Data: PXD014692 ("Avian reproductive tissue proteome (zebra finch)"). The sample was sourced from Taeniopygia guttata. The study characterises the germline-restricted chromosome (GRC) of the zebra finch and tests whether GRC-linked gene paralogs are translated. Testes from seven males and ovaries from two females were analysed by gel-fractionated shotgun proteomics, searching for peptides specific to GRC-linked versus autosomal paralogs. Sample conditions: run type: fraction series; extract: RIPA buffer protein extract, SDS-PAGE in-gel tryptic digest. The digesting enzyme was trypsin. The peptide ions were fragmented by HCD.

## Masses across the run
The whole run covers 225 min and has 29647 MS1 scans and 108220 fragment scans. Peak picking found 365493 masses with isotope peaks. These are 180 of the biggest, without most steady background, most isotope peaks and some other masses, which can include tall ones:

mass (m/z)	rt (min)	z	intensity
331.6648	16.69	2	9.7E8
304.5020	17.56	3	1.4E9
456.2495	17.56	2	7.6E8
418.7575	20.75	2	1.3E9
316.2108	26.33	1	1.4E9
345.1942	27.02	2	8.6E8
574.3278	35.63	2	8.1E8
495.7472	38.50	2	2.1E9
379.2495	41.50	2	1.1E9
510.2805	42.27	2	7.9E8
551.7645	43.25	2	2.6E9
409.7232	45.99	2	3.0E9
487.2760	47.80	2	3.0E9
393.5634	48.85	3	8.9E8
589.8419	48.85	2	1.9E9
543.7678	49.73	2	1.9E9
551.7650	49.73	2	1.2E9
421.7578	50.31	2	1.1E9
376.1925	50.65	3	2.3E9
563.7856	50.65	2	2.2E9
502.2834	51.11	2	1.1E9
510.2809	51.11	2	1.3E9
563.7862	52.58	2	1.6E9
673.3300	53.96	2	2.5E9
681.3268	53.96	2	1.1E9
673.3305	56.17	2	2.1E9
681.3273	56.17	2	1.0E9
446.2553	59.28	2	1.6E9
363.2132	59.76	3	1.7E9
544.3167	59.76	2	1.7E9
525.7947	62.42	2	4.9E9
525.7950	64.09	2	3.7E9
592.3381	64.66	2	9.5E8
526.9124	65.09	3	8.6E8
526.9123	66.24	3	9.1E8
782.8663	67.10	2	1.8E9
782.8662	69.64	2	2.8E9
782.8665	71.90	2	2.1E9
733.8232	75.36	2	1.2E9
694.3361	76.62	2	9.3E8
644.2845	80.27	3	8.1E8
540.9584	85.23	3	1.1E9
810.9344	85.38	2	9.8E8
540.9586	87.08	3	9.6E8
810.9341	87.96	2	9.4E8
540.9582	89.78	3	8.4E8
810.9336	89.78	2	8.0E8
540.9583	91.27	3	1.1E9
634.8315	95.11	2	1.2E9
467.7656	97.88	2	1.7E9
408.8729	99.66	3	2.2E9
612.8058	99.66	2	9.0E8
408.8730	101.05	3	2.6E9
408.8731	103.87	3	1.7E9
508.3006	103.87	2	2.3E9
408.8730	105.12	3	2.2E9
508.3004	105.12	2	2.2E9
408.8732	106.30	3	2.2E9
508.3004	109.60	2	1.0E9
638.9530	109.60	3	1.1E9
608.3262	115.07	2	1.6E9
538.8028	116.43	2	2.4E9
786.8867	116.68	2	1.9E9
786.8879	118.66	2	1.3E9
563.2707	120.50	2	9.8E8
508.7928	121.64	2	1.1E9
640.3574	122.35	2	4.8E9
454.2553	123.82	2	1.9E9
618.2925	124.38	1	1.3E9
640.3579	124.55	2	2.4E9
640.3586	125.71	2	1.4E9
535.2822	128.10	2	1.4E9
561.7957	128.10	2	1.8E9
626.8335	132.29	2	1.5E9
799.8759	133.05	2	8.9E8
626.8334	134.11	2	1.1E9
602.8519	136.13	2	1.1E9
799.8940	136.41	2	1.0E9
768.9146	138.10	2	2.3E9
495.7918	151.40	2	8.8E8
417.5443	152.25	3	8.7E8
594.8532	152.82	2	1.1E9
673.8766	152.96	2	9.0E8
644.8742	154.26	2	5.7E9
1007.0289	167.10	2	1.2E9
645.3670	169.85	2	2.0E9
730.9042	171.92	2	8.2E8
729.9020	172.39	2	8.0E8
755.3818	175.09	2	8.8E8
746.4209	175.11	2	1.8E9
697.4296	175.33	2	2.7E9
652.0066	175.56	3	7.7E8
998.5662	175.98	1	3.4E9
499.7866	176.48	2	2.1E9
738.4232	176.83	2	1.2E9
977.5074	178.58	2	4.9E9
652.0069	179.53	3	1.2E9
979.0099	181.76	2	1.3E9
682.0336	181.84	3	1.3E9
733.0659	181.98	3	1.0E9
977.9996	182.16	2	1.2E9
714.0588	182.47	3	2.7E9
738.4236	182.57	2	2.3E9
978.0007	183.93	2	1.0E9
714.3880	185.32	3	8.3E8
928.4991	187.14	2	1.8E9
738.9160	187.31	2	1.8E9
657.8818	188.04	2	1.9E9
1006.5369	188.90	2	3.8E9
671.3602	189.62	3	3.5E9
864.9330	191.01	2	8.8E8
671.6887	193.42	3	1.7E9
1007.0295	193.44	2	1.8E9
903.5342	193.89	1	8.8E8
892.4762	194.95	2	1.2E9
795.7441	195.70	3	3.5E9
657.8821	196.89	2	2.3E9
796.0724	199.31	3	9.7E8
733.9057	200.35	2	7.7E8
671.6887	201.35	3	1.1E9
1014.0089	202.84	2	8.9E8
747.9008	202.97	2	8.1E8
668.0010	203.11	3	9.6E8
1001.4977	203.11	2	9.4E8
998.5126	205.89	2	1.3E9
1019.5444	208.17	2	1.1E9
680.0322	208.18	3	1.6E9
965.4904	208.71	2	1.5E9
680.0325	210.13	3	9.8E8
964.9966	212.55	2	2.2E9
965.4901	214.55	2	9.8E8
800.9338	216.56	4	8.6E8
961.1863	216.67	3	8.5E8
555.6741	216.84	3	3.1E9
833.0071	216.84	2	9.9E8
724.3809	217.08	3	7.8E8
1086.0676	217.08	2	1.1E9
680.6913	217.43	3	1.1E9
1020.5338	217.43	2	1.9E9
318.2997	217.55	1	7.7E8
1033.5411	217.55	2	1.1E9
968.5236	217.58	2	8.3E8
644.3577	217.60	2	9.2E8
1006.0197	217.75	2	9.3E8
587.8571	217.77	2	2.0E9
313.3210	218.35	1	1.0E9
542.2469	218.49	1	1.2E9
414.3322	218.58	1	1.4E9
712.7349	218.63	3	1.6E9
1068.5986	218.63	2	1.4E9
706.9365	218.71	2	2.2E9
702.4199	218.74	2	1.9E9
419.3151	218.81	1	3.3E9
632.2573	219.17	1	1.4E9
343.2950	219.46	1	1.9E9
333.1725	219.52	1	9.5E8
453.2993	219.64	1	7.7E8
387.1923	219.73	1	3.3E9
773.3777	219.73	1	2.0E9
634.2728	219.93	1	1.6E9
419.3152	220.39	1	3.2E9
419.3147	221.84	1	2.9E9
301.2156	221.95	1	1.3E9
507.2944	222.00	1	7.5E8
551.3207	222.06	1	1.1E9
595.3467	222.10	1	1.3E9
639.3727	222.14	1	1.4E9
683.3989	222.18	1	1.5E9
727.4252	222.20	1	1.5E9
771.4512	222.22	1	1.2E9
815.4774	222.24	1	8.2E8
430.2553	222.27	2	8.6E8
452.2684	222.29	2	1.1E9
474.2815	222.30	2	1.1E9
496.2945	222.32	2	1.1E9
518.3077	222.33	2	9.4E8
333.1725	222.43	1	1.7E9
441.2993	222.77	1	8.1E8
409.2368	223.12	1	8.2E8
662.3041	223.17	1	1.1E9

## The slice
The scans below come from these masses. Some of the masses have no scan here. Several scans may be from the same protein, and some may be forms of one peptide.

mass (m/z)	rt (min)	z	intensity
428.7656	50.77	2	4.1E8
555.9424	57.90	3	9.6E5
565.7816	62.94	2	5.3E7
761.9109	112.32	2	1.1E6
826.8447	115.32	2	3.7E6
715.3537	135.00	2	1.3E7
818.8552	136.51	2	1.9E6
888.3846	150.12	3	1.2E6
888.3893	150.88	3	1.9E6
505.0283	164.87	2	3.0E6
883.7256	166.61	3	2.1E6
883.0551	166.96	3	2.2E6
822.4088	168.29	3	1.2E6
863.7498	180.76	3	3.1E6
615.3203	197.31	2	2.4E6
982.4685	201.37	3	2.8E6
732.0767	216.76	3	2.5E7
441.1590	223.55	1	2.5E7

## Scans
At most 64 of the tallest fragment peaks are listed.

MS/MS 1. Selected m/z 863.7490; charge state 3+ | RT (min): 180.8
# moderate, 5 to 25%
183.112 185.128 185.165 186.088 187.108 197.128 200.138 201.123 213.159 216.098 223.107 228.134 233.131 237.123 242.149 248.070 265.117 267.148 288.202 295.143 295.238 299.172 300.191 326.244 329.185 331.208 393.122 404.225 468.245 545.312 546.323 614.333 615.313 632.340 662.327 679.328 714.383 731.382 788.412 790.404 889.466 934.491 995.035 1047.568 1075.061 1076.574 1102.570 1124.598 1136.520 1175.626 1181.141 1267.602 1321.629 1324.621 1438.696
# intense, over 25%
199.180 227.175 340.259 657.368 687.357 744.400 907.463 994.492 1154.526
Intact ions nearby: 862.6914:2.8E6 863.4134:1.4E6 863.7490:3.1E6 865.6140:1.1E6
Likeliest peptide: SVLANFVSESTEGIC[+57.0215]SYSPTQGVR picked at isotope +1
Probability: 0.90
Competing matches: none close
Matched peaks: 185.128 is int(LA); 185.165 is int(VL-CO); 186.088 is int(AN); 187.108 is b2; 213.159 is int(VL); 248.070 is int(C[+57.0215]S); 299.172 is int(LAN); 300.191 is b3; 329.185 is y6++; 331.208 is y3; 468.245 is b5-NH3; 614.333 is b6-H2O; 615.313 is b6-NH3; 632.340 is b6; 657.368 is y6; 714.383 is b7-NH3; 744.400 is y7; 907.463 is y8; 994.492 is y9; 1136.520 is y10-H2O; 1154.526 is y10; 1267.602 is y11; 1321.629 is b13; 1324.621 is y12

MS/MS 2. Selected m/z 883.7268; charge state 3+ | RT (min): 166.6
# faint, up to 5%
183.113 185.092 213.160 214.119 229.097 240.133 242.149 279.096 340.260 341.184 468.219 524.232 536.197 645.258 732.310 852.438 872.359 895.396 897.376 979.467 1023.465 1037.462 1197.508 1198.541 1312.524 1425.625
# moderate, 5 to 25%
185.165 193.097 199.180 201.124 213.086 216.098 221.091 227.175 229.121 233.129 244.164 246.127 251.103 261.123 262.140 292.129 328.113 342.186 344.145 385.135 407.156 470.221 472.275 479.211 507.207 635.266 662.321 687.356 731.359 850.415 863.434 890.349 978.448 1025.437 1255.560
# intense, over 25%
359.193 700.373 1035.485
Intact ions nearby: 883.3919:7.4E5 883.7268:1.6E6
Likeliest peptide: VEDYQPYPDDGLGYGDYPMLPDK picked at isotope +2
Probability: 0.99
Competing matches: none close
Matched peaks: 185.092 is int(PD-CO); 193.097 is int(GY-CO); 201.124 is a2; 213.086 is int(PD); 221.091 is int(GY); 229.121 is b2; 233.129 is int(PY-CO); 251.103 is int(DY-CO); 261.123 is int(PY); 262.140 is y2; 279.096 is int(DY); 292.129 is int(YQ); 328.113 is int(PDD); 341.184 is y3-H2O; 342.186 is int(PML); 344.145 is b3; 359.193 is y3; 385.135 is int(PDDG); 407.156 is int(DYQ); 472.275 is y4; 479.211 is a4; 507.207 is b4; 536.197 is int(EDYQ); 635.266 is b5; 700.373 is y6; 732.310 is b6; 863.434 is y7; 895.396 is b7; 978.448 is y8; 1035.485 is y9; 1198.541 is y10; 1255.560 is y11

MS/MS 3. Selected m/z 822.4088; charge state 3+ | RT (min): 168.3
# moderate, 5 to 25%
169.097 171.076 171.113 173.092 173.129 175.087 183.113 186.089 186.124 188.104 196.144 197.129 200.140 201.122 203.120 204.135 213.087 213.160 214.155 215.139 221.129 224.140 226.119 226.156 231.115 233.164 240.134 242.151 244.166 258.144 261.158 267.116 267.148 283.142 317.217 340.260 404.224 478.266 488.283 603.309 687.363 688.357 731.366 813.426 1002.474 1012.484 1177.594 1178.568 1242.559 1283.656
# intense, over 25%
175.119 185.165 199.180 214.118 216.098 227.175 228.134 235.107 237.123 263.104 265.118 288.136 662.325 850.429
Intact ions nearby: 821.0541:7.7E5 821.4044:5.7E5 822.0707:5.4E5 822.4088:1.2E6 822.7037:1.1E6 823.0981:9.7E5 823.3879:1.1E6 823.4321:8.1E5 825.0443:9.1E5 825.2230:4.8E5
Likeliest peptide: no confident match

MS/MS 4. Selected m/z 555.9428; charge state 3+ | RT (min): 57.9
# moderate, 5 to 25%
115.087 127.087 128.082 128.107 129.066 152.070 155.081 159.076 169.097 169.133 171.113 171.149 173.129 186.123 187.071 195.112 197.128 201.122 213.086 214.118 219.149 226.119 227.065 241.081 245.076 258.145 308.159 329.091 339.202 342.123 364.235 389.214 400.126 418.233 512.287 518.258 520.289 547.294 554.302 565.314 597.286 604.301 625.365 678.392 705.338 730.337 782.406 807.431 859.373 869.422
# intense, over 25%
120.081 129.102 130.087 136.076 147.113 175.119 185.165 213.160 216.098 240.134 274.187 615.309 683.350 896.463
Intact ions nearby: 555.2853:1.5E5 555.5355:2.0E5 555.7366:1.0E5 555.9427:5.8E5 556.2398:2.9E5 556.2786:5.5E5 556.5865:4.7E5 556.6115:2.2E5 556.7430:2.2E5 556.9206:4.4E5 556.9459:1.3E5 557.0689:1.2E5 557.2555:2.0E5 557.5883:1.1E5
Likeliest peptide: LIHSNLEEDPEDVR
Probability: 0.99
Competing matches: none close
Matched peaks: 175.119 is y1; 195.112 is y3++; 274.187 is y2; 308.159 is y5++; 364.235 is b3; 389.214 is y3; 518.258 is y4; 547.294 is b5-H2O; 565.314 is b5; 615.309 is y5; 678.392 is b6; 730.337 is y6; 807.431 is b7; 859.373 is y7

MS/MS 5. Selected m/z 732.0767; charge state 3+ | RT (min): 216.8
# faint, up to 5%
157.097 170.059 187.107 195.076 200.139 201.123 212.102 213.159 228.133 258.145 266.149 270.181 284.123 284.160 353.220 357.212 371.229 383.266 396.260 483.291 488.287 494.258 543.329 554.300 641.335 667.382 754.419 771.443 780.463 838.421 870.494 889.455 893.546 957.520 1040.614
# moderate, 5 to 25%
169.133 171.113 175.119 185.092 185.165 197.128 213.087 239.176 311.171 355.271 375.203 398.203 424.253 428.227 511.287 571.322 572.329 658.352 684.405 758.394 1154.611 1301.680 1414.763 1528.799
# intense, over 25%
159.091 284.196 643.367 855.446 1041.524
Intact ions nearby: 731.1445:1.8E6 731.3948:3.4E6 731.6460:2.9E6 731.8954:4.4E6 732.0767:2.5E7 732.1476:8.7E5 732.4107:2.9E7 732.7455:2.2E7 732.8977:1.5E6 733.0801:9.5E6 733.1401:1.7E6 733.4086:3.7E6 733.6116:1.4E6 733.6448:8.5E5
Likeliest peptide: LGLVSPVNLFLWPDAFIHR
Probability: 0.99
Competing matches: none close
Matched peaks: 157.097 is int(SP-CO); 159.091 is imm(W); 169.133 is int(PV-CO); 171.113 is b2; 175.119 is y1; 185.092 is int(SP); 185.165 is int(LV-CO); 187.107 is int(VS); 197.128 is int(PV); 200.139 is int(NL-CO); 213.087 is int(PD); 213.159 is int(LV); 228.133 is int(NL); 266.149 is int(VSP-H2O); 270.181 is int(GLV); 284.123 is int(PDA); 284.160 is int(VSP); 284.196 is b3; 311.171 is int(PVN); 355.271 is a4; 357.212 is int(GLVS); 375.203 is int(NLF); 383.266 is b4; 398.203 is int(SPVN); 424.253 is int(PVNL); 428.227 is y7++; 488.287 is int(NLFL); 571.322 is int(PVNLF); 572.329 is y4; 643.367 is y5; 684.405 is int(PVNLFL); 758.394 is y6; 780.463 is b8; 838.421 is y7-NH3; 855.446 is y7; 893.546 is b9; 1040.614 is b10; 1041.524 is y8; 1154.611 is y9; 1301.680 is y10; 1414.763 is y11; 1528.799 is y12

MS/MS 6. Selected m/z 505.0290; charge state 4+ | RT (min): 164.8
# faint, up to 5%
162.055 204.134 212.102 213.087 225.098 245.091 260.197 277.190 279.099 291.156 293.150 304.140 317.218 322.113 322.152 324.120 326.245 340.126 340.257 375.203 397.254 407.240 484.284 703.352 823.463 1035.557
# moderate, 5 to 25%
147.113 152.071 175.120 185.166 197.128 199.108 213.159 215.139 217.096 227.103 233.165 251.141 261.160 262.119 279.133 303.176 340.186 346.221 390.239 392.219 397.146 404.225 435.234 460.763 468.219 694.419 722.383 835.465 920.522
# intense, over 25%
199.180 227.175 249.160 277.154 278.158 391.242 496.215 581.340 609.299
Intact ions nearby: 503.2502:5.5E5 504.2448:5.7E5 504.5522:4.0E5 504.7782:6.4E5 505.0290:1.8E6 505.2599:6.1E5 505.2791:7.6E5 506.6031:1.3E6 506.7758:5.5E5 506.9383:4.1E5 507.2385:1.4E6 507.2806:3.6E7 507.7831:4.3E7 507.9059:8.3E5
Likeliest peptide: DSHGVIIIFNPELPSHLK picked at isotope +1
Probability: 0.95
Competing matches: none close
Matched peaks: 147.113 is y1; 260.197 is y2; 304.140 is int(PSH-H2O); 322.113 is b3-H2O; 322.152 is int(PSH); 326.245 is int(VII); 340.126 is b3; 340.186 is int(PEL); 340.257 is int(III); 375.203 is int(IFN); 397.146 is b4; 397.254 is y3; 407.240 is int(HGVI); 435.234 is int(LPSH); 460.763 is y8++; 468.219 is a5; 484.284 is y4; 496.215 is b5; 581.340 is y5; 609.299 is b6; 694.419 is y6; 722.383 is b7; 823.463 is y7; 835.465 is b8; 920.522 is y8

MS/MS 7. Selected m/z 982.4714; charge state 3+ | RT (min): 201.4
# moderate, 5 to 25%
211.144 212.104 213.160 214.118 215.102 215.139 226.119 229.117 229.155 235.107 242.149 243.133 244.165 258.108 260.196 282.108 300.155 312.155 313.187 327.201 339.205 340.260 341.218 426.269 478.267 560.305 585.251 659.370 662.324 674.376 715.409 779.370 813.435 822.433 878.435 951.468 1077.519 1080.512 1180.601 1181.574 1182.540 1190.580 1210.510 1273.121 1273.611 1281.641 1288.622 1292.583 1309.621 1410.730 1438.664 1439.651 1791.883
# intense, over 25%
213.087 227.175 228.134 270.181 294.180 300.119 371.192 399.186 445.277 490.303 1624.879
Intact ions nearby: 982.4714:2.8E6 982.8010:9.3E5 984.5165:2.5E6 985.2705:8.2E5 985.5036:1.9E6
Likeliest peptide: GVLAC[+57.0215]LDGYM[+15.9949]NIALEQTEEYVN[+0.9840]GQLK
Probability: 0.98
Competing matches: none close
Matched peaks: 260.196 is y2; 270.181 is b3; 341.218 is b4; 371.192 is int(LEQ); 445.277 is y4; 560.305 is y5; 659.370 is y6; 822.433 is y7; 951.468 is y8; 1080.512 is y9; 1181.574 is y10; 1210.510 is b11; 1309.621 is y11; 1438.664 is y12

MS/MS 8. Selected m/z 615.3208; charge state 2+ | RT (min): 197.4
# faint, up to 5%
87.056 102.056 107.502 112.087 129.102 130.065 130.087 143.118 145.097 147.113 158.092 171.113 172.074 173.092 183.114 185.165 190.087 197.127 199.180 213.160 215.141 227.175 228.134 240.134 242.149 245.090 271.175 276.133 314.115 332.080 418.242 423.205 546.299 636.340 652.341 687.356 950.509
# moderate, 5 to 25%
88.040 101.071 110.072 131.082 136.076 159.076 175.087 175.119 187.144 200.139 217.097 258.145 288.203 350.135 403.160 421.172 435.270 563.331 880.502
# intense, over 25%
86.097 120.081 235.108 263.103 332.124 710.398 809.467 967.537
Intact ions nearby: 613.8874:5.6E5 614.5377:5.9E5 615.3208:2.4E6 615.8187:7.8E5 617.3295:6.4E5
Likeliest peptide: DFSAVFQFLR
Probability: 0.99
Competing matches: none close
Matched peaks: 86.097 is imm(L/I); 88.040 is a1; 101.071 is imm(Q); 112.087 is imm(R-NH3); 120.081 is imm(F); 131.082 is int(SA-CO); 143.118 is int(AV-CO); 158.092 is y1-NH3; 159.076 is int(SA); 171.113 is int(AV); 175.119 is y1; 235.108 is a2; 240.134 is int(SAV-H2O); 245.090 is b2-H2O; 258.145 is int(SAV); 263.103 is b2; 271.175 is y2-NH3; 276.133 is int(FQ); 288.203 is y2; 332.124 is b3-H2O; 350.135 is b3; 403.160 is b4-H2O; 418.242 is y3-NH3; 421.172 is b4; 423.205 is int(FQF); 435.270 is y3; 546.299 is y4-NH3; 563.331 is y4; 710.398 is y5; 809.467 is y6; 880.502 is y7; 950.509 is y8-NH3; 967.537 is y8

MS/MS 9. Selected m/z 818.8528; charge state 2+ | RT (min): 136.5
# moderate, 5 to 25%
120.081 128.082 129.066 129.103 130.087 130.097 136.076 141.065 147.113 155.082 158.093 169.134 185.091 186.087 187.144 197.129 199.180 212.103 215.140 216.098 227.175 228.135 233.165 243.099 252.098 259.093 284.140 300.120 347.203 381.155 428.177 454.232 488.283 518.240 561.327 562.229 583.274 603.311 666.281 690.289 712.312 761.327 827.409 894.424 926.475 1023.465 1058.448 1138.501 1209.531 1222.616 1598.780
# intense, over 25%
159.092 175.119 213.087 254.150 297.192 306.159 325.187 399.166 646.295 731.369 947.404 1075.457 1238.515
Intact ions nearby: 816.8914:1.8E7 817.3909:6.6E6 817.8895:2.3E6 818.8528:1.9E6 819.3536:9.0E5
Likeliest peptide: DPWYQWDQPDMR
Probability: 0.90
Competing matches: none close
Matched peaks: 136.076 is imm(Y); 158.093 is y1-NH3; 159.092 is imm(W); 175.119 is y1; 185.091 is a2; 213.087 is b2; 284.140 is int(PW); 306.159 is y2; 381.155 is b3-H2O; 399.166 is b3; 518.240 is y4; 562.229 is b4; 646.295 is y5; 690.289 is b5; 761.327 is y6; 947.404 is y7; 1058.448 is y8-NH3; 1075.457 is y8; 1238.515 is y9

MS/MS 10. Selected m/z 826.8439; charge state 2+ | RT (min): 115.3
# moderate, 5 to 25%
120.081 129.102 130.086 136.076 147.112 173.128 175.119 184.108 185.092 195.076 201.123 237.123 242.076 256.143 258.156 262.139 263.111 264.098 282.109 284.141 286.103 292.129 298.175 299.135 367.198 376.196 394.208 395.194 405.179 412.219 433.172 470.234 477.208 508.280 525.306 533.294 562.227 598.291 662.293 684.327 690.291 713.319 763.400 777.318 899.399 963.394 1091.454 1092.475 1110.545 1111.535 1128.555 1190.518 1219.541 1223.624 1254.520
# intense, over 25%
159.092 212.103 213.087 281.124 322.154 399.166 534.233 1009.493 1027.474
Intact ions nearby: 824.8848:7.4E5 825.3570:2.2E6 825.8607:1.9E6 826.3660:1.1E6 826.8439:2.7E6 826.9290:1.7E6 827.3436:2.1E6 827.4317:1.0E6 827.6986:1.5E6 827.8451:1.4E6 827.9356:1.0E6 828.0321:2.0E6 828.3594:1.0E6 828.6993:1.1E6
Relative to scan 9, this peptide measures about 15.98 Da heavier. The peaks in common include scan 9's b2, b3, b4, b5 and y1. Moved by the same mass: scan 9's y4 to 534.233, y5 to 662.293, y6 to 777.318, y7 to 963.394, y8 to 1091.454.
Likeliest peptide: DPWYQWDQPDM[+15.9949]R
Probability: 0.99
Competing matches: none close
Matched peaks: 136.076 is imm(Y); 159.092 is imm(W); 175.119 is y1; 185.092 is a2; 195.076 is b2-H2O; 213.087 is b2; 256.143 is int(PW-CO); 258.156 is y2-CH4SO; 284.141 is int(PW); 292.129 is int(YQ); 322.154 is y2; 399.166 is b3; 470.234 is y4-CH4SO; 534.233 is y4; 562.227 is b4; 598.291 is y5-CH4SO; 662.293 is y5; 690.291 is b5; 713.319 is y6-CH4SO; 777.318 is y6; 899.399 is y7-CH4SO; 963.394 is y7; 1091.454 is y8; 1190.518 is y9-CH4SO; 1254.520 is y9

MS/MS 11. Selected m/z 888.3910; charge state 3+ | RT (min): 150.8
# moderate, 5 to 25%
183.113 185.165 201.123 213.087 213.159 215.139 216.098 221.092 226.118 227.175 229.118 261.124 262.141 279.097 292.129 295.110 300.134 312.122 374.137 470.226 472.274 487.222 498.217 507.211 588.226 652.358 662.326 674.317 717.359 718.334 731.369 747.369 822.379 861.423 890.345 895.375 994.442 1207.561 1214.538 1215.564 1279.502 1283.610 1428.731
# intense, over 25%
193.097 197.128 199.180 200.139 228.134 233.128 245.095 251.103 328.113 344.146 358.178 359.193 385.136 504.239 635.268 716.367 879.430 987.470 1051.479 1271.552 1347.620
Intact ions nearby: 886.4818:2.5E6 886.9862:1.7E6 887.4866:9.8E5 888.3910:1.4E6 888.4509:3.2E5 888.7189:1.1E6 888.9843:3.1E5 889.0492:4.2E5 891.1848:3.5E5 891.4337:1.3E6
Likeliest peptide: VEDYQPYPDDGLGYGDYPM[+15.9949]LPDK
Probability: 0.99
Competing matches: none close
Matched peaks: 201.123 is a2; 228.134 is int(GLG); 229.118 is b2; 262.141 is y2; 328.113 is int(PDD); 344.146 is b3; 358.178 is int(PYP); 359.193 is y3; 385.136 is int(PDDG); 472.274 is y4; 498.217 is int(PDDGL); 507.211 is b4; 635.268 is b5; 716.367 is y6; 861.423 is y7-H2O; 879.430 is y7; 895.375 is b7; 994.442 is y8; 1051.479 is y9; 1207.561 is y11-CH4SO; 1214.538 is y10; 1271.552 is y11; 1279.502 is b11

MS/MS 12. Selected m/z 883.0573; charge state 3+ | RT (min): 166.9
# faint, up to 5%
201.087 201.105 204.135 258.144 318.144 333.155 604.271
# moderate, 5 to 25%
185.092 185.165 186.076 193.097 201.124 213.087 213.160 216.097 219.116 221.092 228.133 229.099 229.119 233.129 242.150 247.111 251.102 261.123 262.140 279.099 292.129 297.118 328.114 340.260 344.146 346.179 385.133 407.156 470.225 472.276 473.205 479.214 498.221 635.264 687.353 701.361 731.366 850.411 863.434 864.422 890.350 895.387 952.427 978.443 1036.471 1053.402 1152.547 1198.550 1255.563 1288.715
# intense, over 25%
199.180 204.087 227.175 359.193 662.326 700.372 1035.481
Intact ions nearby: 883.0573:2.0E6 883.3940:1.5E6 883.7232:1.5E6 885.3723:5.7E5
Relative to scan 11, the neutral mass is about 16.00 Da lighter. Shared peaks include scan 11's b2, b3, b5, b7, y2, y3 and y4. Moved by the same mass: scan 11's y6 to 700.372, y7 to 863.434, y9 to 1035.481, y10 to 1198.550, y11 to 1255.563.
Likeliest peptide: VEDYQPYPDDGLGYGDYPMLPDK
Probability: 0.99
Competing matches: none close
Matched peaks: 201.124 is a2; 228.133 is int(GLG); 229.119 is b2; 262.140 is y2; 328.114 is int(PDD); 344.146 is b3; 359.193 is y3; 385.133 is int(PDDG); 407.156 is int(DYQ); 472.276 is y4; 473.205 is int(PYPD); 498.221 is int(PDDGL); 635.264 is b5; 700.372 is y6; 863.434 is y7; 895.387 is b7; 1035.481 is y9; 1198.550 is y10; 1255.563 is y11

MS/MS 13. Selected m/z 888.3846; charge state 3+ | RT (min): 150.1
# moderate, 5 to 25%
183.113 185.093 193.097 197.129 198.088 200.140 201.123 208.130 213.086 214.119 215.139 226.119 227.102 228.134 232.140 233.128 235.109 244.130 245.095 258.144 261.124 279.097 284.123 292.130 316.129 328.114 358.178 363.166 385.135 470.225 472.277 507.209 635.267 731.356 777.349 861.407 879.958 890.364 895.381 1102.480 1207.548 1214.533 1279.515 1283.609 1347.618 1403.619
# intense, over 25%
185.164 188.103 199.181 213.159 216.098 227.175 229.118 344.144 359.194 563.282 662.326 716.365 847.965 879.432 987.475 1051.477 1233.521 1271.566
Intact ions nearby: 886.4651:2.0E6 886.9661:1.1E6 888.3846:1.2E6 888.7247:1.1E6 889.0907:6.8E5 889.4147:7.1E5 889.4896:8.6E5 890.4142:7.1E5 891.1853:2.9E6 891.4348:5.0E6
The same precursor as scan 11. Recurring here: scan 11's b11, y3, y4, y6, y7, y9, y10 and y11.
Likeliest peptide: VEDYQPYPDDGLGYGDYPM[+15.9949]LPDK
Probability: 0.99
Competing matches: none close
Matched peaks: 201.123 is a2; 228.134 is int(GLG); 229.118 is b2; 244.130 is y2-H2O; 328.114 is int(PDD); 344.144 is b3; 358.178 is int(PYP); 359.194 is y3; 385.135 is int(PDDG); 472.277 is y4; 507.209 is b4; 635.267 is b5; 716.365 is y6; 861.407 is y7-H2O; 879.432 is y7; 895.381 is b7; 987.475 is y9-CH4SO; 1051.477 is y9; 1214.533 is y10; 1271.566 is y11; 1279.515 is b11

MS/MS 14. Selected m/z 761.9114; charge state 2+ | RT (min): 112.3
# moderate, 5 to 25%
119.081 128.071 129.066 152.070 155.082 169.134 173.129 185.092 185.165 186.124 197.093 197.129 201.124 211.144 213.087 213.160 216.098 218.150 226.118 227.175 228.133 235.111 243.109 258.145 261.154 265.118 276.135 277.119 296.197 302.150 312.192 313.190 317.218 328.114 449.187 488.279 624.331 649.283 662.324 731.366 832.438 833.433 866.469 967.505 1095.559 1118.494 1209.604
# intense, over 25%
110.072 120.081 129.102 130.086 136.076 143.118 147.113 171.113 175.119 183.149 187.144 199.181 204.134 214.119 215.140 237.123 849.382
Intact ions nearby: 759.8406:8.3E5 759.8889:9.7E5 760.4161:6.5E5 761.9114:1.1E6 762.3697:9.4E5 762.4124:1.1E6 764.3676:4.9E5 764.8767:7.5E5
Likeliest peptide: LTVNQTELSYLNK
Probability: 0.99
Competing matches: none close
Matched peaks: 129.102 is y1-H2O; 130.086 is y1-NH3; 136.076 is imm(Y); 147.113 is y1; 187.144 is a2; 197.129 is b2-H2O; 215.140 is b2; 261.154 is y2; 296.197 is b3-H2O; 624.331 is y5; 866.469 is y7; 967.505 is y8; 1095.559 is y9; 1209.604 is y10

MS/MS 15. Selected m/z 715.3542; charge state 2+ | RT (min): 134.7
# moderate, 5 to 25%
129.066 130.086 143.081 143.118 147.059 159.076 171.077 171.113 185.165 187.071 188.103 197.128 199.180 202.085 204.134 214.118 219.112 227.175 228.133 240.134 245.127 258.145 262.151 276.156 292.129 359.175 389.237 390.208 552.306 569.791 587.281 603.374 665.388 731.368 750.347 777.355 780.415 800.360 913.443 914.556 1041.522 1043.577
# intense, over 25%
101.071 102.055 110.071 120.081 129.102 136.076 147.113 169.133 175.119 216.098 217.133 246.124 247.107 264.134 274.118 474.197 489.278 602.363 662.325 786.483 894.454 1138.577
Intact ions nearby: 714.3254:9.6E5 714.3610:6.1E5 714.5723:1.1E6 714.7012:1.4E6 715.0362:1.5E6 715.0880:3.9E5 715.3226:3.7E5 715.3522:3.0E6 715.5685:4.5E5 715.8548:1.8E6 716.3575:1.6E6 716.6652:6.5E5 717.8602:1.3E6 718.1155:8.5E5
Likeliest peptide: QYPFNDLYLEK
Probability: 0.99
Competing matches: none close
Matched peaks: 101.071 is a1; 102.055 is imm(E); 120.081 is imm(F); 129.102 is y1-H2O; 130.086 is y1-NH3; 136.076 is imm(Y); 147.113 is y1; 258.145 is y2-H2O; 264.134 is a2; 274.118 is b2-H2O; 276.156 is y2; 292.129 is b2; 389.237 is y3; 474.197 is int(PFND); 552.306 is y4; 569.791 is y9++; 587.281 is int(PFNDL); 665.388 is y5; 750.347 is int(PFNDLY); 780.415 is y6; 894.454 is y7; 1041.522 is y8; 1138.577 is y9

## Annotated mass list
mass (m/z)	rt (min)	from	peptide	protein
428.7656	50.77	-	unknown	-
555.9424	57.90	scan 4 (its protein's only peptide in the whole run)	LIHSNLEEDPEDVR	IFT22 (rests on one peptide)
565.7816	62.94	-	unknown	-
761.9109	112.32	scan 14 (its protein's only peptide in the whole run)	LTVNQTELSYLNK	TIFA (rests on one peptide)
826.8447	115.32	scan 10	DPWYQWDQPDM[+15.9949]R	NADH dehydrogenase [ubiquinone] 1 beta subcomplex subunit 8, mitochondrial (B5G3W5)
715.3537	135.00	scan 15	QYPFNDLYLEK	NADH dehydrogenase [ubiquinone] 1 beta subcomplex subunit 8, mitochondrial (B5G3W5)
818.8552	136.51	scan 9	DPWYQWDQPDMR	NADH dehydrogenase [ubiquinone] 1 beta subcomplex subunit 8, mitochondrial (B5G3W5)
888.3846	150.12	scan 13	VEDYQPYPDDGLGYGDYPM[+15.9949]LPDK	NADH dehydrogenase [ubiquinone] 1 beta subcomplex subunit 8, mitochondrial (B5G3W5)
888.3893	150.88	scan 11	VEDYQPYPDDGLGYGDYPM[+15.9949]LPDK	NADH dehydrogenase [ubiquinone] 1 beta subcomplex subunit 8, mitochondrial (B5G3W5)
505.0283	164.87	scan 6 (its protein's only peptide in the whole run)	DSHGVIIIFNPELPSHLK picked at isotope +1	IFT22 (rests on one peptide)
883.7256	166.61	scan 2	VEDYQPYPDDGLGYGDYPMLPDK picked at isotope +2	NADH dehydrogenase [ubiquinone] 1 beta subcomplex subunit 8, mitochondrial (B5G3W5)
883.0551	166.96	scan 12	VEDYQPYPDDGLGYGDYPMLPDK	NADH dehydrogenase [ubiquinone] 1 beta subcomplex subunit 8, mitochondrial (B5G3W5)
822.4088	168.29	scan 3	unknown	-
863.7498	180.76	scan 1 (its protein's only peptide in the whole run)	SVLANFVSESTEGIC[+57.0215]SYSPTQGVR picked at isotope +1	IFT22 (rests on one peptide)
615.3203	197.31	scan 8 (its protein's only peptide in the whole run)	DFSAVFQFLR	HIBADH (rests on one peptide)
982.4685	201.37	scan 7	GVLAC[+57.0215]LDGYM[+15.9949]NIALEQTEEYVN[+0.9840]GQLK	U6 snRNA-associated Sm-like protein LSm6 (B5FY51)
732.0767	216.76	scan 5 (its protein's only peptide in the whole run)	LGLVSPVNLFLWPDAFIHR	Derlin (A0A674HRJ8) (rests on one peptide)
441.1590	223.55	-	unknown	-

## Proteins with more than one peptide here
- Scans 1, 4 and 6: 3 peptides of Intraflagellar transport protein 22 homolog (IFT22, H0Z1N7). These scans cover residues 17-40, 81-98 and 146-159 of its 186 residues.
- Scans 2, 9, 10, 11, 12, 13 and 15: 3 peptides of NADH dehydrogenase [ubiquinone] 1 beta subcomplex subunit 8, mitochondrial (B5G3W5). These scans cover residues 64-86, 92-103 and 165-175 of its 191 residues.